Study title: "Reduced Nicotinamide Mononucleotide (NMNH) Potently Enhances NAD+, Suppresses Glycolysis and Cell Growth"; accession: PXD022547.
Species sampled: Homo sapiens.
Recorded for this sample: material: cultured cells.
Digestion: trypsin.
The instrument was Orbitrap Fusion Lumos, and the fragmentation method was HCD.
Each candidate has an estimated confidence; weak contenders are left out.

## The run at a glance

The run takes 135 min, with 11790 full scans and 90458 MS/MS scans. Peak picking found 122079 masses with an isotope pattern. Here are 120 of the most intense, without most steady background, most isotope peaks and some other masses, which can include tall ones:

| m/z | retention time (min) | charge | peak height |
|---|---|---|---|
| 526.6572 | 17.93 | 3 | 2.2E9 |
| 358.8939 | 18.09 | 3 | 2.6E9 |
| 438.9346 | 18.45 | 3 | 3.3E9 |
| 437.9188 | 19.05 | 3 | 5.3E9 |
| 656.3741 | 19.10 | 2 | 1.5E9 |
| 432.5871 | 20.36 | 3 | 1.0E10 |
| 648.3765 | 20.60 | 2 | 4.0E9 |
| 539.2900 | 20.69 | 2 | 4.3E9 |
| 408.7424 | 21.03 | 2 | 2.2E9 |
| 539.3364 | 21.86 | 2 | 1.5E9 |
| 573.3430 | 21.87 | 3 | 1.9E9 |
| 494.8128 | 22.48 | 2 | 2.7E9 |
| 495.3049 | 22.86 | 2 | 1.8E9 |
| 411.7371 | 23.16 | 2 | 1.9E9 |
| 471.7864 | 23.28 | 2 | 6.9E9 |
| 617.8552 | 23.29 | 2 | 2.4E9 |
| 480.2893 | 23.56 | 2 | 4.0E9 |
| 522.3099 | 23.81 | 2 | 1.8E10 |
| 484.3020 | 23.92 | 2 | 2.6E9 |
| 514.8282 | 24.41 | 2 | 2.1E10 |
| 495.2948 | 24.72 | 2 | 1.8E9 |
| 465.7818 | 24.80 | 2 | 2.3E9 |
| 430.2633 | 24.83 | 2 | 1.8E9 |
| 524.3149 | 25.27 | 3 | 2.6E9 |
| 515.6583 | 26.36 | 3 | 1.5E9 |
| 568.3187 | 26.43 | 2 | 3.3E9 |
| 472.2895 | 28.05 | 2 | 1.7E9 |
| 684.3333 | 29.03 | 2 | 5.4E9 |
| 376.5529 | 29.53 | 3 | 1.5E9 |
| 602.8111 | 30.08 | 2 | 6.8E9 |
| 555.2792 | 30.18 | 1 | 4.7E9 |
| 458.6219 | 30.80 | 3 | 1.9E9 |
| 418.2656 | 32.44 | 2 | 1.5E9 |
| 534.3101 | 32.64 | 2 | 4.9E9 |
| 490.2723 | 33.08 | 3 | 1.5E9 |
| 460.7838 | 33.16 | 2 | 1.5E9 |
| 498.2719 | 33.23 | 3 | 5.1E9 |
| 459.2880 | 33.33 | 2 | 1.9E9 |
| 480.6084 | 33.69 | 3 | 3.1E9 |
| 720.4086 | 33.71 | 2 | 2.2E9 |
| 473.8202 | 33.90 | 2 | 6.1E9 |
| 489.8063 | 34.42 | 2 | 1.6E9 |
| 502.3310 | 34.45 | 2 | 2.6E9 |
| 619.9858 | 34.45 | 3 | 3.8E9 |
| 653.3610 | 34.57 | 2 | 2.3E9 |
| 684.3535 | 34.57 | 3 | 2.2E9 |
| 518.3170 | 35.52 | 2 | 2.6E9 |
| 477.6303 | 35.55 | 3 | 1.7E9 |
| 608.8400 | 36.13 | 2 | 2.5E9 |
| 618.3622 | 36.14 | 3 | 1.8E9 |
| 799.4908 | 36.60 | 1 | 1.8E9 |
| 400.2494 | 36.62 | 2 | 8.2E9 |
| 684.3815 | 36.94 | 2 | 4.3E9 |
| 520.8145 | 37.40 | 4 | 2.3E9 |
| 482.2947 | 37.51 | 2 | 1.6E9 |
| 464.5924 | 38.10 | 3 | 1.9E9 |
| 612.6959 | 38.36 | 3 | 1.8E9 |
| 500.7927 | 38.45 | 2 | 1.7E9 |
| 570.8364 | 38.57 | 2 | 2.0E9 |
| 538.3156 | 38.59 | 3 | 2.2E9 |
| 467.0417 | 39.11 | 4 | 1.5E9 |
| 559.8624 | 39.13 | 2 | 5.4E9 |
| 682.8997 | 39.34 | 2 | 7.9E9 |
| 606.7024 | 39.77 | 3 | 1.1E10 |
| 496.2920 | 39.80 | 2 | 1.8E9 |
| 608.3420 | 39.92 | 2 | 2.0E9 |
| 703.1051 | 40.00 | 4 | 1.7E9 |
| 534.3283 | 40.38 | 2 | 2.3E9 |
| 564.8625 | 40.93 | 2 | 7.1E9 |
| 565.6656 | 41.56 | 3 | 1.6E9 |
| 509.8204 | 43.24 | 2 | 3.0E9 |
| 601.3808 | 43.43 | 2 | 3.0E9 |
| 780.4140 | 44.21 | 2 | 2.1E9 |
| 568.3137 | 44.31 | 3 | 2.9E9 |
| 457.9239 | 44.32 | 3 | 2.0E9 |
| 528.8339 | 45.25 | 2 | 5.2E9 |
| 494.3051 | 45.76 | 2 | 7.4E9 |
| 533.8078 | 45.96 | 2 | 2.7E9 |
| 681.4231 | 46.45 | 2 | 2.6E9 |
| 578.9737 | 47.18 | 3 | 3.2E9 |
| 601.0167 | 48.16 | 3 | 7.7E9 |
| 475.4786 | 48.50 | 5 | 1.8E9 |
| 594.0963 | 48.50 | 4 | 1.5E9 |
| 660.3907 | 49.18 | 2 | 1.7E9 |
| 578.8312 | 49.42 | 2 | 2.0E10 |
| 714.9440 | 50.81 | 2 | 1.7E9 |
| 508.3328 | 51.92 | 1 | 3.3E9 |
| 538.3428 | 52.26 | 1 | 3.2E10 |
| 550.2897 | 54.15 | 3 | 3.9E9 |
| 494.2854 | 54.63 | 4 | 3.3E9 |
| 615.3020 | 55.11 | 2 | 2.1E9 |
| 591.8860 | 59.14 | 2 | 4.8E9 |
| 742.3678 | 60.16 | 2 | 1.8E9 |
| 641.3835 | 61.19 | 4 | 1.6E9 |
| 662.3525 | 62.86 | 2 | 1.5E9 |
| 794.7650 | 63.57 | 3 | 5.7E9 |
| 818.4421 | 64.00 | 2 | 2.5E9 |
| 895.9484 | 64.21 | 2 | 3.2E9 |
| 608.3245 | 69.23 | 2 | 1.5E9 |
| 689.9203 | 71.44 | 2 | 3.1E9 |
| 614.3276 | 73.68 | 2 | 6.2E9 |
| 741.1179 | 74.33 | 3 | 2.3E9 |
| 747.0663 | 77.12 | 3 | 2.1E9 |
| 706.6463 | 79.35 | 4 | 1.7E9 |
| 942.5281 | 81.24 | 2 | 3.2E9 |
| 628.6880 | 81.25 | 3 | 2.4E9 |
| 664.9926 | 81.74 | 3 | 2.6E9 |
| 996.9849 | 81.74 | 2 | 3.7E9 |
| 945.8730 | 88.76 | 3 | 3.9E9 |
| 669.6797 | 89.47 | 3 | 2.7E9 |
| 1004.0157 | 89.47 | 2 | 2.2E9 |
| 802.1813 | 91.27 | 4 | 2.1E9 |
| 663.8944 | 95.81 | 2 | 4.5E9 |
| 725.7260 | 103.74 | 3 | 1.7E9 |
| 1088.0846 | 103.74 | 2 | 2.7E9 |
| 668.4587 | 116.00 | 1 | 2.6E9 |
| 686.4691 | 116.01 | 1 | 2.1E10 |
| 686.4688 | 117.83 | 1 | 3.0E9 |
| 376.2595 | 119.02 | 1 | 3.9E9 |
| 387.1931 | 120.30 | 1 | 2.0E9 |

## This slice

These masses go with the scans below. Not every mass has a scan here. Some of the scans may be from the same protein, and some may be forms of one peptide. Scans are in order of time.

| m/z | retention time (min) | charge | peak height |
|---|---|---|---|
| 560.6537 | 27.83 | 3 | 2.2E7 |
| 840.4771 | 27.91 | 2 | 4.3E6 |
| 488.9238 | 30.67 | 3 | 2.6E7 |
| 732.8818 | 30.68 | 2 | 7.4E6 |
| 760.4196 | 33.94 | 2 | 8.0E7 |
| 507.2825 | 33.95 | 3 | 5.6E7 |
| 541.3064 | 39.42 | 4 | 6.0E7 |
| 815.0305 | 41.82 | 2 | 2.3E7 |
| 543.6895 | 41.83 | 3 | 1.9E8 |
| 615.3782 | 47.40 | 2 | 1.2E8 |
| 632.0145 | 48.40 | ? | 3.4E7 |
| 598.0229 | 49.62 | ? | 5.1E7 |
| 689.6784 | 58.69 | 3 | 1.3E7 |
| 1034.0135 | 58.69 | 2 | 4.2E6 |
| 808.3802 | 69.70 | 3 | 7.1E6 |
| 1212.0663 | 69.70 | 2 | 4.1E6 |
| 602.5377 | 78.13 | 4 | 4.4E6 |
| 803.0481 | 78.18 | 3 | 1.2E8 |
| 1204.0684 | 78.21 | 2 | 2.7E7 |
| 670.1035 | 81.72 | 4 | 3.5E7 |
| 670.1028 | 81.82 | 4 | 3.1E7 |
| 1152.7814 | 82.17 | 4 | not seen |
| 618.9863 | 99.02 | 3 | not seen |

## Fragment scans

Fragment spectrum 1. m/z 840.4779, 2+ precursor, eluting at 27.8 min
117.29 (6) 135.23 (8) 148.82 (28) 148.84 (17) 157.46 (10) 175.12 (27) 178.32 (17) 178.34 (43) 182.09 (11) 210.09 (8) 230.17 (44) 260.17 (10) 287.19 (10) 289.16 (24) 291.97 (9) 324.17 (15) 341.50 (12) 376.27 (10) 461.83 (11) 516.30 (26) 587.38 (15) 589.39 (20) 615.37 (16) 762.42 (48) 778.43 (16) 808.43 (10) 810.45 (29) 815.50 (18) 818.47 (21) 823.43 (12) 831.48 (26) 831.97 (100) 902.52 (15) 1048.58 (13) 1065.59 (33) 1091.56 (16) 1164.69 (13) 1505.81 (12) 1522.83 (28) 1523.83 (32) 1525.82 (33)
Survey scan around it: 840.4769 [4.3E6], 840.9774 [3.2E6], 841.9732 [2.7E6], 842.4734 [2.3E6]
Ions assigned:
y1 +R 175.12
y3 +K[TMT6plex]G 589.39
y5 +PE 815.50
y6 +S 902.52
y7 +Y 1065.59
b1 +[TMT6plex]-G 287.19
b3 +TQ 516.30
b4 +V 615.37
b5 +Y 778.43
b8 +SPE 1091.56
y7-NH3 1048.58
a4 587.38
prec-H2O²⁺ 831.48
prec-NH3²⁺ 831.97
whole tag 230.17
Best match: [TMT6plex]-GTQVYSPEK[TMT6plex]GR, probability 0.99
Source protein: U5 small nuclear ribonucleoprotein 200 kDa helicase (SNRNP200, O75643)

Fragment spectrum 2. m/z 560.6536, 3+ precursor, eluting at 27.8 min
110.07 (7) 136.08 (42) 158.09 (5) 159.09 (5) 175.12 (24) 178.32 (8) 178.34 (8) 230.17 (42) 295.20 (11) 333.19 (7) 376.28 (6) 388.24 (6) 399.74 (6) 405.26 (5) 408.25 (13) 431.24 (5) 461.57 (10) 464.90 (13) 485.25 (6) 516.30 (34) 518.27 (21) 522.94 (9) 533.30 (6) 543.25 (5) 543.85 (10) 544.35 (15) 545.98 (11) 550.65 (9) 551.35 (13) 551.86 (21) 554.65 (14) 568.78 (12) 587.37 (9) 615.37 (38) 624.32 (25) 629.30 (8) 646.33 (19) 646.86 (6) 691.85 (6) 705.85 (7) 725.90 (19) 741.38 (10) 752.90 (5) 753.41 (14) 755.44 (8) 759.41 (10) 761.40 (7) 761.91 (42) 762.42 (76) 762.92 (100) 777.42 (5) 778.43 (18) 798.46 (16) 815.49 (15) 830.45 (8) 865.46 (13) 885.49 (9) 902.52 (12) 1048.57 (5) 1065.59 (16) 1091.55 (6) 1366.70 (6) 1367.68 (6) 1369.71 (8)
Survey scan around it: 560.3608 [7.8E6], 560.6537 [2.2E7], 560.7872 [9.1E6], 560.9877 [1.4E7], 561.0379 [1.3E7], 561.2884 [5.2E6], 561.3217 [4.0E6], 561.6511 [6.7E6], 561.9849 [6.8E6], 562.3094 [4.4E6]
Same neutral mass as scan 1, at another charge and at about the same time. Shared peaks include scan 1's b3, b4, b5, b8, y1, y5, y6 and y7.
Ions assigned:
y1 +R 175.12
y3²⁺ +K[TMT6plex]G 295.20
y5 +PE 815.49
y5²⁺ 408.25
y6 +S 902.52
y7 +Y 1065.59
y7²⁺ 533.30
y9²⁺ +QV 646.86
b2 +[TMT6plex]-GT 388.24
b3 +Q 516.30
b4 +V 615.37
b5 +Y 778.43
b6 +S 865.46
b8 +PE 1091.55
y1-NH3 158.09
y5-NH3 798.46
y5-NH3²⁺ 399.74
y6-NH3 885.49
y7-NH3 1048.57
b5-NH3 761.40
a4 587.37
prec-H2O³⁺ 554.65
imm. Y 136.08
whole tag 230.17
Best match: [TMT6plex]-GTQVYSPEK[TMT6plex]GR, probability 0.99
Source protein: U5 small nuclear ribonucleoprotein 200 kDa helicase (SNRNP200, O75643)

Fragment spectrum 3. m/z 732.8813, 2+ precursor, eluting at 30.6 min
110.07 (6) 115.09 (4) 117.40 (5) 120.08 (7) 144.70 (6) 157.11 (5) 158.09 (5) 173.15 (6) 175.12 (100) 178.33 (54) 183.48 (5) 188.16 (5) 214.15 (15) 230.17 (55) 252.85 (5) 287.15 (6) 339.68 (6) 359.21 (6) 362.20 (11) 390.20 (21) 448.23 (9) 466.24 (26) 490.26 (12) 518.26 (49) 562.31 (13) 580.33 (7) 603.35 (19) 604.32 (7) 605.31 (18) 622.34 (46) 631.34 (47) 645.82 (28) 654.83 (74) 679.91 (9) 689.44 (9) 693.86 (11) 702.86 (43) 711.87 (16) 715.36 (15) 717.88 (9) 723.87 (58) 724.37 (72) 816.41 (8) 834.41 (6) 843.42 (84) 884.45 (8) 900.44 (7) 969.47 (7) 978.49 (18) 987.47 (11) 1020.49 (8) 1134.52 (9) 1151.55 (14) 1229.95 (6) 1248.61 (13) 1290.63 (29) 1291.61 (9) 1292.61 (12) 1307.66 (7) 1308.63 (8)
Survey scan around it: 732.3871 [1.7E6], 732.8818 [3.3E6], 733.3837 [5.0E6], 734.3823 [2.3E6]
Ions assigned:
y1 +R 175.12
y5 622.34
y7 +PD 834.41
b1 +[TMT6plex]-C[Carbamidomethyl] 390.20
b2 +Q 518.26
b3 +L 631.34
b5 +PD 843.42
b6 +G 900.44
b7 +S 987.47
b9 +FR 1290.63
b9²⁺ 645.82
y1-H2O 157.11
y1-NH3 158.09
y5-H2O 604.32
y5-NH3 605.31
y7-H2O 816.41
b7-H2O 969.47
a1 362.20
a2 490.26
a3 603.35
prec-H2O²⁺ 723.87
prec-NH3²⁺ 724.37
int. GSFR 448.23
imm. F 120.08
whole tag 230.17
Best match: [TMT6plex]-C[Carbamidomethyl]QLPDGSFRR, probability 0.99
Source protein: U5 small nuclear ribonucleoprotein 200 kDa helicase (SNRNP200, O75643)

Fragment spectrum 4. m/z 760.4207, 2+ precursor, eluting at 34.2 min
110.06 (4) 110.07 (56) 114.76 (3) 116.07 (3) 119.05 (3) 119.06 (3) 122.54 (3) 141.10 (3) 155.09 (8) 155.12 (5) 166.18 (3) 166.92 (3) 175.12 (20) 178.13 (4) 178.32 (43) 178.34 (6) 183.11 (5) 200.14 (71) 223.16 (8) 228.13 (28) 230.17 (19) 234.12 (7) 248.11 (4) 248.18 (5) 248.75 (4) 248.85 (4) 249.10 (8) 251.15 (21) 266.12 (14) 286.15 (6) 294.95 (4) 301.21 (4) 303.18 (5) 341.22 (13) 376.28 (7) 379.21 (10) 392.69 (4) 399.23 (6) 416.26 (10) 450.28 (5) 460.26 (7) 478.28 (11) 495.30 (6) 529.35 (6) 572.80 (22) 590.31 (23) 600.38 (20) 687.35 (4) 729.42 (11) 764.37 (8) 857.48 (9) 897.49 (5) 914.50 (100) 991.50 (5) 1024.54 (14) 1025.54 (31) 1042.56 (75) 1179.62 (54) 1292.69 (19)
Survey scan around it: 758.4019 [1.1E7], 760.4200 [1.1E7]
Ions assigned:
y1 +R 175.12
y2 +Q 303.18
y3 +L 416.26
y4 +I 529.35
y5 +A 600.38
y6 +E 729.42
y7 +Q 857.48
y8 +G 914.50
y9 +Q 1042.56
y10 +H 1179.62
y10²⁺ 590.31
b2 +NI 228.13
b3 +L 341.22
b4 +H 478.28
b9 991.50
y2-NH3 286.15
y3-NH3 399.23
y9-H2O 1024.54
y9-NH3 1025.54
a2 200.14
a4 450.28
int. LH-CO 223.16
int. LH 251.15
int. HQ 266.12
int. LHQ 379.21
imm. H 110.07
Best match: NILHQGQEAILQR, probability 0.99
Source protein: m7GpppX diphosphatase (DCPS, Q96C86)

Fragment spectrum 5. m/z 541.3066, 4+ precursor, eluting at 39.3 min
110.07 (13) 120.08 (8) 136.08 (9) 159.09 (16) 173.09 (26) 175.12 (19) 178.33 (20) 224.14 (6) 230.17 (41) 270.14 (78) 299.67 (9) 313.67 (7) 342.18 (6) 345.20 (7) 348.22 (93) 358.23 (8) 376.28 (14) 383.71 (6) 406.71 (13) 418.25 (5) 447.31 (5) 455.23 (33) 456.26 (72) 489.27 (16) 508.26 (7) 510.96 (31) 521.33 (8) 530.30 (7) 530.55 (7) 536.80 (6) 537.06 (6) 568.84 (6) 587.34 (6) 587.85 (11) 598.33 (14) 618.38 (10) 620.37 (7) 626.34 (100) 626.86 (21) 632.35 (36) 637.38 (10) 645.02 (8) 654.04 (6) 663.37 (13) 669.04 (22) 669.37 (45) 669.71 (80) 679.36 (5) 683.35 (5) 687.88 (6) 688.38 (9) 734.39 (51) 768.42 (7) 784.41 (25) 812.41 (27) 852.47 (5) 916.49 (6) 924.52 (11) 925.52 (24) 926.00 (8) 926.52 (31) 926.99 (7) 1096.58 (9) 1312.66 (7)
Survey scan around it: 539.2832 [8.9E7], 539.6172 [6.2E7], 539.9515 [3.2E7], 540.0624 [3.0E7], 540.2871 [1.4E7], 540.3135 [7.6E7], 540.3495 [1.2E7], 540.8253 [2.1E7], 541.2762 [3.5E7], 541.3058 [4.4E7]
Ions assigned:
y1 +R 175.12
y3²⁺ +YK[TMT6plex] 348.22
y5²⁺ +TD 456.26
y8³⁺ +FK[TMT6plex]D 510.96
y11²⁺ +SVD 916.49
b2 +[TMT6plex]-TS 418.25
b4 +VD 632.35
b6²⁺ +FK[TMT6plex] 568.84
b9²⁺ +DTD 734.39
b11³⁺ +YK[TMT6plex] 663.37
prec-H2O⁴⁺ 536.80
imm. F 120.08
imm. Y 136.08
whole tag 230.17
prec-H2O⁴⁺ 13C 537.06
Best match: [TMT6plex]-TSVDFK[TMT6plex]DTDYK[TMT6plex]R, probability 0.95
Source protein: Cytosolic purine 5'-nucleotidase (NT5C2, P49902)

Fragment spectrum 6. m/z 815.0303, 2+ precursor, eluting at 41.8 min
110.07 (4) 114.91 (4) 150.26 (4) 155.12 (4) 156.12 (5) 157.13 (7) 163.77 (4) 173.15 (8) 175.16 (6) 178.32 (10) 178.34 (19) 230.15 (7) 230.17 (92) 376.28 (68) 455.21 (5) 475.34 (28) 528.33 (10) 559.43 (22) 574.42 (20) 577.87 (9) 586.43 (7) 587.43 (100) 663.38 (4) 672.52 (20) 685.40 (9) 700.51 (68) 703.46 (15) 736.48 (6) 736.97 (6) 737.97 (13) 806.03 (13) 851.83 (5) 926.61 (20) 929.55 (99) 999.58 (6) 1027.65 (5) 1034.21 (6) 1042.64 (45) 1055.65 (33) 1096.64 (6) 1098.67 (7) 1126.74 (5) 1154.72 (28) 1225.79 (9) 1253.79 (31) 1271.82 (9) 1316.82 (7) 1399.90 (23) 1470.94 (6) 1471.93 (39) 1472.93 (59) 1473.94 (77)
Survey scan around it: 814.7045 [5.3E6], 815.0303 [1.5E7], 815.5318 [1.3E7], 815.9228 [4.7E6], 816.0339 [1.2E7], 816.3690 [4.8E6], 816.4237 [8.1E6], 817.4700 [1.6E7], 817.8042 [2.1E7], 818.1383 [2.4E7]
Ions assigned:
y1 +K[TMT6plex] 376.28
y2 +V 475.34
y3 +V 574.42
y4 +E 703.46
y6 +PE 929.55
y7 +L 1042.64
b1 +[TMT6plex]-K[TMT6plex] 587.43
b2 +L 700.51
b4 +PE 926.61
b5 +E 1055.65
b5²⁺ 528.33
b6 +V 1154.72
b6²⁺ 577.87
b7 +V 1253.79
a1 559.43
a2 672.52
a5 1027.65
a7 1225.79
prec-H2O²⁺ 806.03
whole tag 230.17
Best match: [TMT6plex]-K[TMT6plex]LPEEVVK[TMT6plex], probability 0.99
Source protein: U5 small nuclear ribonucleoprotein 200 kDa helicase (SNRNP200, O75643)

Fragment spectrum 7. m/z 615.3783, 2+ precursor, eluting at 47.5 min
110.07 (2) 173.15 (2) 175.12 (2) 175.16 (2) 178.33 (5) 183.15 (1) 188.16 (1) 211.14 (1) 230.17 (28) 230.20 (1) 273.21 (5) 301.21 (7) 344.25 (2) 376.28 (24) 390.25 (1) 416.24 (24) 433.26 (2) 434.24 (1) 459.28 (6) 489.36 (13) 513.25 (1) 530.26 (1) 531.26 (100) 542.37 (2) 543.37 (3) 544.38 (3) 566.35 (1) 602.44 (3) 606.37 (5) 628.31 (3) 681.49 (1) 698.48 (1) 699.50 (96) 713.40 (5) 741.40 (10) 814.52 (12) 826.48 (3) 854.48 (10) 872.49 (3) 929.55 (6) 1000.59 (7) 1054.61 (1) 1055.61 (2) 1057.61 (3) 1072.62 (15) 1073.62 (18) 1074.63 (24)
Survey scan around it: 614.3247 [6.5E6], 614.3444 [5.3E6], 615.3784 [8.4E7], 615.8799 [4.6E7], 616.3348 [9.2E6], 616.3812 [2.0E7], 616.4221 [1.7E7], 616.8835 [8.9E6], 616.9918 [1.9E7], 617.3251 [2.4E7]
Ions assigned:
y1 +K[TMT6plex] 376.28
y2 +L 489.36
y3 +L 602.44
y4 +P 699.50
y5 +D 814.52
y6 +D 929.55
b1 +[TMT6plex]-A 301.21
b2 +D 416.24
b3 +D 531.26
b4 +P 628.31
b5 +L 741.40
b6 +L 854.48
y4-H2O 681.49
b3-H2O 513.25
a1 273.21
a5 713.40
a6 826.48
prec-H2O²⁺ 606.37
int. PL-CO 183.15
int. PL 211.14
whole tag 230.17
Best match: [TMT6plex]-ADDPLLK[TMT6plex], probability 0.85; or [TMT6plex]-ADDPIIK[TMT6plex], probability 0.10
Source protein: m7GpppX diphosphatase (DCPS, Q96C86) (or a close relative)

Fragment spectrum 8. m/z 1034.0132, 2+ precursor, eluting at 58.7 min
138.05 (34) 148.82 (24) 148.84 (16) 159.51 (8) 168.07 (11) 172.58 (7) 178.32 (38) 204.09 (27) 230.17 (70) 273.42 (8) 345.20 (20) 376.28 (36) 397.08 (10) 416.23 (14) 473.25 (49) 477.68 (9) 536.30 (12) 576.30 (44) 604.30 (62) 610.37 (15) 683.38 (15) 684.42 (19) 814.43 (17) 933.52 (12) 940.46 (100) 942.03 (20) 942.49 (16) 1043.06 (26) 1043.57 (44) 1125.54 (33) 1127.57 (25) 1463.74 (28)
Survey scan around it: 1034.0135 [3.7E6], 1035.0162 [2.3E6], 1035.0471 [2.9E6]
Ions assigned:
y1 +K[TMT6plex] 376.28
y2 +C[Carbamidomethyl] 536.30
y3 +F 683.38
y5 +PC[Carbamidomethyl] 940.46
y7 +GQ 1125.54
y10 +PIQ 1463.74
b1 +[TMT6plex]-D 345.20
b2 +A 416.23
b3 +G 473.25
b4 +M 604.30
b6 +PI 814.43
b7 +Q 942.49
b9 +GQ 1127.57
a4 576.30
whole tag 230.17
Best match: [TMT6plex]-DAGMPIQGQPC[Carbamidomethyl]FC[Carbamidomethyl]K[TMT6plex], probability 0.99
Source protein: Protein argonaute-4 (AGO4, Q9HCK5) (or a close relative)

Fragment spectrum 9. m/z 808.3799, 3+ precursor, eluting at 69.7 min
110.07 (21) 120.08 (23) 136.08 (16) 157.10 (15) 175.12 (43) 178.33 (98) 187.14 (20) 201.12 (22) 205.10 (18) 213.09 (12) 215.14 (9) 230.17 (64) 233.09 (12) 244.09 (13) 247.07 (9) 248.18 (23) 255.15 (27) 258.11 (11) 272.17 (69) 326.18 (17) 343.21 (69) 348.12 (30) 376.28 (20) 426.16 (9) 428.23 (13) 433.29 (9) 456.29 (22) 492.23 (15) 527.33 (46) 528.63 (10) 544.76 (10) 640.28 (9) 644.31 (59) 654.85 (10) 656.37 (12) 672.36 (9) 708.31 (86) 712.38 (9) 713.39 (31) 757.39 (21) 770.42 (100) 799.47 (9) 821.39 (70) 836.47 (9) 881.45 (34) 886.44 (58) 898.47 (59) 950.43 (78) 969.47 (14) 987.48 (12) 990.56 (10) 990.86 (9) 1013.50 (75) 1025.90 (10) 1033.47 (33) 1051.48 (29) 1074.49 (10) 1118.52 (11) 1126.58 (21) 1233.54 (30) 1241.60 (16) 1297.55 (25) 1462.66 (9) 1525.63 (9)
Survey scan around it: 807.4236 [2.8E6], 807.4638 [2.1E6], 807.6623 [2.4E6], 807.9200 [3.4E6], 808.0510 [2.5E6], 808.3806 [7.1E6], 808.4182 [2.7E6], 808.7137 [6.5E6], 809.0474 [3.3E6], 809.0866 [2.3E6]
Ions assigned:
y1 +R 175.12
y2 +P 272.17
y3 +A 343.21
y4 +L 456.29
y5 +A 527.33
y6 +E 656.37
y7 +G 713.39
y8 +G 770.42
y9 +Q 898.47
y10 +D 1013.50
y11 +L 1126.58
b2 +[TMT6plex]-M[Oxidation]D 492.23
b4 +TD 708.31
b5 +L 821.39
b6 +E 950.43
b7 +T 1051.48
b9 +MD 1297.55
y2-NH3 255.15
y9-NH3 881.45
b2-CH4SO 428.23
b4-CH4SO 644.31
b5-CH4SO 757.39
b6-CH4SO 886.44
b7-CH4SO 987.48
b7-H2O 1033.47
b8-CH4SO 1118.52
b9-CH4SO 1233.54
int. TM-CO 205.10
int. TM 233.09
int. DQ 244.09
int. MD 247.07
int. GEA 258.11
int. TMD 348.12
whole tag 230.17
Best match: [TMT6plex]-M[Oxidation]DTDLETMDLDQGGEALAPR, probability 0.99
Source protein: U5 small nuclear ribonucleoprotein 200 kDa helicase (SNRNP200, O75643)

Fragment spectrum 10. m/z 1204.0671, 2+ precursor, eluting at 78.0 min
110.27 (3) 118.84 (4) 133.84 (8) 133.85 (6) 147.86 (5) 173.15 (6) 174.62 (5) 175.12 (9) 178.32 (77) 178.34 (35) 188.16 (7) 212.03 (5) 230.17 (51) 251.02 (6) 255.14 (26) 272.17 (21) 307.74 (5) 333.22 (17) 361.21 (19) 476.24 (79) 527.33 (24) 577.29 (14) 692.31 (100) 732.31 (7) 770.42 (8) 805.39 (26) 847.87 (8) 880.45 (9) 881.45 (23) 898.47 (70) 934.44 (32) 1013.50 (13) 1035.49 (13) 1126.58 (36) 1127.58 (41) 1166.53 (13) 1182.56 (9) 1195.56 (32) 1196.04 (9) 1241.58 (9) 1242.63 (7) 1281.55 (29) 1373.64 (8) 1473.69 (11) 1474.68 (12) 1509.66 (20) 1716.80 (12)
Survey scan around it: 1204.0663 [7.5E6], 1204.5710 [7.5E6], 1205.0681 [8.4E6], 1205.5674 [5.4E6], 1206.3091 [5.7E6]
Relative to scan 9, the neutral mass is about 16.00 Da lighter. Shared peaks include scan 9's y1, y2, y5, y8, y9, y10 and y11. Moved by the same mass: that scan's b2 to 476.24, b4 to 692.31, b5 to 805.39, b6 to 934.44, b7 to 1035.49.
Ions assigned:
y1 +R 175.12
y2 +P 272.17
y5 +ALA 527.33
y8 +GGE 770.42
y9 +Q 898.47
y10 +D 1013.50
y11 +L 1126.58
y14 +TMD 1473.69
b1 +[TMT6plex]-M 361.21
b2 +D 476.24
b3 +T 577.29
b4 +D 692.31
b5 +L 805.39
b6 +E 934.44
b7 +T 1035.49
b8 +M 1166.53
b9 +D 1281.55
b11 +LD 1509.66
y2-NH3 255.14
y9-H2O 880.45
y9-NH3 881.45
a1 333.22
prec-NH3²⁺ 1195.56
whole tag 230.17
y11 13C 1127.58
Best match: [TMT6plex]-MDTDLETMDLDQGGEALAPR, probability 0.99
Source protein: U5 small nuclear ribonucleoprotein 200 kDa helicase (SNRNP200, O75643)

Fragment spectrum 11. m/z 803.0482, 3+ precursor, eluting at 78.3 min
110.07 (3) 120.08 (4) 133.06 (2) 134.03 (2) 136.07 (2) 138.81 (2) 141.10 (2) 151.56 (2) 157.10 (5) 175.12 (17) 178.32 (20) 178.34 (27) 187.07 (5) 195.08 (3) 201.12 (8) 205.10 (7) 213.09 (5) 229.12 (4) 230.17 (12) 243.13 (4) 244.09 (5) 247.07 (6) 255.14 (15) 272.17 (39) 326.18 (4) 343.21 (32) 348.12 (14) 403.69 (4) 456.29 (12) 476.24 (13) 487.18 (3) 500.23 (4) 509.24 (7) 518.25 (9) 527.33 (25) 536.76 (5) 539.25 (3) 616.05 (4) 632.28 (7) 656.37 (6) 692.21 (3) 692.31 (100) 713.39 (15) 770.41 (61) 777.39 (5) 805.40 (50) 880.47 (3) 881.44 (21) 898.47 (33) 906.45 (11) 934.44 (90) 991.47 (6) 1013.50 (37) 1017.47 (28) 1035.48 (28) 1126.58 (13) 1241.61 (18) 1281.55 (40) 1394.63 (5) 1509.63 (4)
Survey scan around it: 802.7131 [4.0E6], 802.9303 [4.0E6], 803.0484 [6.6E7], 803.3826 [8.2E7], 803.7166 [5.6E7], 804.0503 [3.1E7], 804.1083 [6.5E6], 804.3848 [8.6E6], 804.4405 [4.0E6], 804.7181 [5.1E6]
The same neutral mass as scan 10, in a different charge state and at about the same time. Shared peaks include scan 10's b9, y1, y2, y5, y8, y9, y10 and y11.
Ions assigned:
y1 +R 175.12
y2 +P 272.17
y3 +A 343.21
y4 +L 456.29
y5 +A 527.33
y6 +E 656.37
y7 +G 713.39
y8 +G 770.41
y9 +Q 898.47
y10 +D 1013.50
y11 +L 1126.58
y12 +D 1241.61
b2 +[TMT6plex]-MD 476.24
b4 +TD 692.31
b5 +L 805.40
b6 +E 934.44
b7 +T 1035.48
b9 +MD 1281.55
b10 +L 1394.63
y2-NH3 255.14
y3-NH3 326.18
y9-NH3 881.44
b7-H2O 1017.47
a6 906.45
int. GE 187.07
int. DL-CO 201.12
int. DL 229.12
int. LE 243.13
int. DQ 244.09
int. MD 247.07
int. TMD 348.12
whole tag 230.17
Best match: [TMT6plex]-MDTDLETMDLDQGGEALAPR, probability 0.99
Source protein: U5 small nuclear ribonucleoprotein 200 kDa helicase (SNRNP200, O75643)

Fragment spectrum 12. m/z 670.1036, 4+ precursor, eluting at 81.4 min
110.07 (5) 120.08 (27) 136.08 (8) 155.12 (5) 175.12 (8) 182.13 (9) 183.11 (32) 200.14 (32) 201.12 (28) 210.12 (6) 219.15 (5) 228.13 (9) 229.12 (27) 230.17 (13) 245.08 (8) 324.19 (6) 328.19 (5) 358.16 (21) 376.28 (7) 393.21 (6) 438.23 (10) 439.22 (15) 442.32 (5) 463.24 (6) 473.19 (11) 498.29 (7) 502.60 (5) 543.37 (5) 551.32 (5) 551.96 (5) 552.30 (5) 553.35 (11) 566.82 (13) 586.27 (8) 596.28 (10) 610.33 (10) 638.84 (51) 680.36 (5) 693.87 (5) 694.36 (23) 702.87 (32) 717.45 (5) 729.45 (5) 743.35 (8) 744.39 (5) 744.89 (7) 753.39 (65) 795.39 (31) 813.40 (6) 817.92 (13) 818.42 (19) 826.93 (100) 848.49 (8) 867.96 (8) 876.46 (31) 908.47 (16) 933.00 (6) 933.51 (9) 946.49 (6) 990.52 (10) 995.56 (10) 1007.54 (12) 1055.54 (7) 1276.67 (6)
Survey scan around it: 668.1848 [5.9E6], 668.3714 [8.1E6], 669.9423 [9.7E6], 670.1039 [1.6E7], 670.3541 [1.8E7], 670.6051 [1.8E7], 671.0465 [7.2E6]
Ions assigned:
y1 +R 175.12
y4 +ANK[TMT6plex] 717.45
y5 +M 848.49
y6 +F 995.56
y6²⁺ 498.29
y7²⁺ +H 566.82
y8²⁺ +S 610.33
y9 +G 1276.67
y9²⁺ 638.84
y10²⁺ +Q 702.87
y11²⁺ +T 753.39
y11³⁺ 502.60
y12²⁺ +F 826.93
y13²⁺ +V 876.46
y14²⁺ +L 933.00
y15²⁺ +D 990.52
b2 +QV 228.13
b7 813.40
y10-H2O²⁺ 693.87
y10-NH3²⁺ 694.36
y11-H2O²⁺ 744.39
y11-NH3²⁺ 744.89
y12-H2O²⁺ 817.92
y12-NH3²⁺ 818.42
b2-H2O 210.12
b3-NH3 324.19
b4-H2O 438.23
b4-NH3 439.22
b5-H2O 551.32
b5-NH3 552.30
b6-H2O 680.36
b7-H2O 795.39
b8-H2O 908.47
b9-H2O 1007.54
a2 200.14
int. LD-CO 201.12
int. LD 229.12
int. ED 245.08
int. VLD 328.19
int. DLE 358.16
int. DLED 473.19
imm. H 110.07
imm. F 120.08
whole tag 230.17
y14²⁺ 13C 933.51
Best match: QVLDLEDLVFTQGSHFMANK[TMT6plex]R, probability 0.99
Source protein: U5 small nuclear ribonucleoprotein 200 kDa helicase (SNRNP200, O75643)

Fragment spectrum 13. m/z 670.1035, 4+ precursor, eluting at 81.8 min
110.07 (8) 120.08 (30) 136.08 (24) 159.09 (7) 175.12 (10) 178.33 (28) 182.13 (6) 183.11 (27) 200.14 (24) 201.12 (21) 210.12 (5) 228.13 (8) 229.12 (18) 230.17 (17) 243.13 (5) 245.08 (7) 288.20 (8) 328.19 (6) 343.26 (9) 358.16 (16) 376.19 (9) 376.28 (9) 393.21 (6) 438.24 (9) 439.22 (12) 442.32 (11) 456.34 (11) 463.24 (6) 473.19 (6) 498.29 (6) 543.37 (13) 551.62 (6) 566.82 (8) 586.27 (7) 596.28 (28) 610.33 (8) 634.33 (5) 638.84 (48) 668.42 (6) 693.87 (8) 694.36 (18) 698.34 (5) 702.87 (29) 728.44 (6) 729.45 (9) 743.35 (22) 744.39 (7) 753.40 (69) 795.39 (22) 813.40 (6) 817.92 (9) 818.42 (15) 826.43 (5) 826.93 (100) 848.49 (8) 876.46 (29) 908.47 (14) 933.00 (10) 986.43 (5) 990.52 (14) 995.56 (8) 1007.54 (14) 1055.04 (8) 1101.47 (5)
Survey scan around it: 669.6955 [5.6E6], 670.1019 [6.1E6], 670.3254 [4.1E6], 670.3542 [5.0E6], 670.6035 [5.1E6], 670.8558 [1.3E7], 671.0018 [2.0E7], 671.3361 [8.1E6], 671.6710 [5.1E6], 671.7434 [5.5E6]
Same precursor as scan 12 and at about the same time. The peaks in common include scan 12's y8²⁺, y9²⁺, y10²⁺, y11²⁺, y12²⁺, y13²⁺, y14²⁺ and y15²⁺.
Ions assigned:
y1 +R 175.12
y5 848.49
y6 +F 995.56
y6²⁺ 498.29
y7²⁺ +H 566.82
y8²⁺ +S 610.33
y9²⁺ +G 638.84
y10²⁺ +Q 702.87
y11²⁺ +T 753.40
y12²⁺ +F 826.93
y12³⁺ 551.62
y13²⁺ +V 876.46
y14²⁺ +L 933.00
y15²⁺ +D 990.52
y16²⁺ +E 1055.04
b2 +QV 228.13
b7 813.40
y10-H2O²⁺ 693.87
y10-NH3²⁺ 694.36
y11-H2O²⁺ 744.39
y12-H2O²⁺ 817.92
y12-NH3²⁺ 818.42
b2-H2O 210.12
b4-H2O 438.24
b4-NH3 439.22
b7-H2O 795.39
b8-H2O 908.47
b9-H2O 1007.54
a2 200.14
int. LD-CO 201.12
int. LD 229.12
int. LE 243.13
int. ED 245.08
int. VLD 328.19
int. DLE 358.16
int. DLED 473.19
imm. H 110.07
imm. F 120.08
whole tag 230.17
Best match: QVLDLEDLVFTQGSHFMANK[TMT6plex]R, probability 0.99
Source protein: U5 small nuclear ribonucleoprotein 200 kDa helicase (SNRNP200, O75643)

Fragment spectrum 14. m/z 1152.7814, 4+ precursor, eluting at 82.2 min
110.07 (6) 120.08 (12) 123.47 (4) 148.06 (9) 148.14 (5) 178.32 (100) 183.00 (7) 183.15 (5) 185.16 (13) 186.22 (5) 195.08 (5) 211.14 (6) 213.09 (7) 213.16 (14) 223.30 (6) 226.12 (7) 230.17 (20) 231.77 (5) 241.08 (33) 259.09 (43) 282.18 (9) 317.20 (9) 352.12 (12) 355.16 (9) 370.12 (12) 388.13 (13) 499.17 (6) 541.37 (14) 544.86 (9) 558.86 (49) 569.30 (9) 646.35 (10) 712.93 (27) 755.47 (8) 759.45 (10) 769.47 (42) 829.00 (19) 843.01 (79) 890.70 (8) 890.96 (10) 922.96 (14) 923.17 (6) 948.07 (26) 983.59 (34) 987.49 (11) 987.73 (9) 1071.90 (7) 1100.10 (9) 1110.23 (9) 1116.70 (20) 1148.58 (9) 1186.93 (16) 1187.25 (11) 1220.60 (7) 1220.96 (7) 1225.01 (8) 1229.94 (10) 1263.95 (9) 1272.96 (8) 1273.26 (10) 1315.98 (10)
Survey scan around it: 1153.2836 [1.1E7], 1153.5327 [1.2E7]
Ions assigned:
y1 +E 148.06
y27³⁺ 1100.10
b1 +[TMT6plex]-S 317.20
b4 +ISE 646.35
b5 +I 759.45
b6 +K[TMT6plex] 1116.70
b6²⁺ 558.86
b9²⁺ +PPN 712.93
b10²⁺ +L 769.47
b11²⁺ +F 843.01
b13²⁺ +PL 948.07
b14²⁺ +A 983.59
y2-H2O 259.09
y3-H2O 388.13
int. PL-CO 183.15
int. PL 211.14
int. PQ 226.12
int. PLA 282.18
int. PQE 355.16
imm. H 110.07
imm. F 120.08
whole tag 230.17
Best match: [TMT6plex]-SISEIK[TMT6plex]PPNLFPLAPQEITHC[Carbamidomethyl]HDEDDDEEEEEEEE, probability 0.90
Source protein: Cytosolic purine 5'-nucleotidase (NT5C2, P49902)

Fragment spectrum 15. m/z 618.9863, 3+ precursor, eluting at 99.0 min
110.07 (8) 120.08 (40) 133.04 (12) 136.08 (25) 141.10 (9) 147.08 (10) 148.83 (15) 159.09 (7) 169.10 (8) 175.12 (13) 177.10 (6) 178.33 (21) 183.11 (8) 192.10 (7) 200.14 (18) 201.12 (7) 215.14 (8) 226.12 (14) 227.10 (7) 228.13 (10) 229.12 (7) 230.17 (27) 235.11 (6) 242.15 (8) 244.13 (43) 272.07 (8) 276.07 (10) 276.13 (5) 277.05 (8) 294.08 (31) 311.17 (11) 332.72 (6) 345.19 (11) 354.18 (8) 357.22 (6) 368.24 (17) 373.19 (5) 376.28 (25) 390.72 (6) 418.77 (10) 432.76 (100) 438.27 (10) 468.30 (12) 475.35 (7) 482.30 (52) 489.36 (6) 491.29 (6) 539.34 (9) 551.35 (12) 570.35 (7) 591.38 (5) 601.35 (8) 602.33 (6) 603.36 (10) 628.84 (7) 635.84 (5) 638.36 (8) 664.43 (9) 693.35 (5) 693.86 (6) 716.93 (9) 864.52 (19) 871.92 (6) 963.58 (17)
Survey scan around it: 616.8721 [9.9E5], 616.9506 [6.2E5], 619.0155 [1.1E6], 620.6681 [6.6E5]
Ions assigned:
y2 +C[Carbamidomethyl]D 294.08
b2 +[TMT6plex]-AH 438.27
b3 +L 551.35
b4 +L 664.43
b4²⁺ 332.72
b5²⁺ +A 368.24
b6 +E 864.52
b6²⁺ 432.76
b7 +V 963.58
b7²⁺ 482.30
b9²⁺ +IE 603.36
b11²⁺ +NL 716.93
y2-H2O 276.07
imm. H 110.07
imm. C(cam) 133.04
whole tag 230.17
Best match: [TMT6plex]-AHLLAEVIENLEC[Carbamidomethyl]D, probability 0.99
Source protein: m7GpppX diphosphatase (DCPS, Q96C86)

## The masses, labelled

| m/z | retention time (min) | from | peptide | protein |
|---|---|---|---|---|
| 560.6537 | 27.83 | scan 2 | [TMT6plex]-GTQVYSPEK[TMT6plex]GR | SNRNP200 |
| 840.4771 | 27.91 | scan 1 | [TMT6plex]-GTQVYSPEK[TMT6plex]GR | SNRNP200 |
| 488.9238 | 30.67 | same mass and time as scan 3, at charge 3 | [TMT6plex]-C[Carbamidomethyl]QLPDGSFRR | SNRNP200 |
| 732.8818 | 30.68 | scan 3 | [TMT6plex]-C[Carbamidomethyl]QLPDGSFRR | SNRNP200 |
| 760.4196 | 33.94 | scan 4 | NILHQGQEAILQR | DCPS |
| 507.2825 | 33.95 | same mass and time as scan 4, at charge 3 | NILHQGQEAILQR | DCPS |
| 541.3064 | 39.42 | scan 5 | [TMT6plex]-TSVDFK[TMT6plex]DTDYK[TMT6plex]R | NT5C2 |
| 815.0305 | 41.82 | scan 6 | [TMT6plex]-K[TMT6plex]LPEEVVK[TMT6plex] | SNRNP200 |
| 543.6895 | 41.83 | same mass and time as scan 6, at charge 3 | [TMT6plex]-K[TMT6plex]LPEEVVK[TMT6plex] | SNRNP200 |
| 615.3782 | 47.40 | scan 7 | [TMT6plex]-ADDPLLK[TMT6plex] | DCPS (or a close relative) |
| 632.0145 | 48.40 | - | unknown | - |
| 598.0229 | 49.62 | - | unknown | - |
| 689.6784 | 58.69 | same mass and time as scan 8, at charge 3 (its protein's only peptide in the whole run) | [TMT6plex]-DAGMPIQGQPC[Carbamidomethyl]FC[Carbamidomethyl]K[TMT6plex] | AGO4 (or a close relative) (rests on one peptide) |
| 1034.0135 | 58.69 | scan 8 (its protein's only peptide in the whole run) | [TMT6plex]-DAGMPIQGQPC[Carbamidomethyl]FC[Carbamidomethyl]K[TMT6plex] | AGO4 (or a close relative) (rests on one peptide) |
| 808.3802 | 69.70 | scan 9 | [TMT6plex]-M[Oxidation]DTDLETMDLDQGGEALAPR | SNRNP200 |
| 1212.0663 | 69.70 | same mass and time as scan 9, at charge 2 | [TMT6plex]-M[Oxidation]DTDLETMDLDQGGEALAPR | SNRNP200 |
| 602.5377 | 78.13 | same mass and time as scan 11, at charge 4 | [TMT6plex]-MDTDLETMDLDQGGEALAPR | SNRNP200 |
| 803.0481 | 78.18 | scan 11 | [TMT6plex]-MDTDLETMDLDQGGEALAPR | SNRNP200 |
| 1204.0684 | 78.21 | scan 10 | [TMT6plex]-MDTDLETMDLDQGGEALAPR | SNRNP200 |
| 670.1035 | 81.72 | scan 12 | QVLDLEDLVFTQGSHFMANK[TMT6plex]R | SNRNP200 |
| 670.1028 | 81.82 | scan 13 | QVLDLEDLVFTQGSHFMANK[TMT6plex]R | SNRNP200 |
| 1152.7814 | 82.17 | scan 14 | [TMT6plex]-SISEIK[TMT6plex]PPNLFPLAPQEITHC[Carbamidomethyl]HDEDDDEEEEEEEE | NT5C2 |
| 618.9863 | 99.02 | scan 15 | [TMT6plex]-AHLLAEVIENLEC[Carbamidomethyl]D | DCPS |

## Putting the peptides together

- Scans 1, 2, 3, 6, 9, 10, 11, 12 and 13: 5 peptides of U5 small nuclear ribonucleoprotein 200 kDa helicase (SNRNP200, O75643). These scans cover residues 387-437, 830-840 and 1134-1141 of its 2136 residues.
- Scans 4, 7 and 15: 3 peptides of m7GpppX diphosphatase (DCPS, Q96C86). These scans cover residues 243-255, 295-308 and 323-329 of its 337 residues. 1 of the peptides could also come from a close relative.
- Scans 5 and 14: 2 peptides of Cytosolic purine 5'-nucleotidase (NT5C2, P49902). These scans cover residues 510-521 and 527-561 of its 561 residues.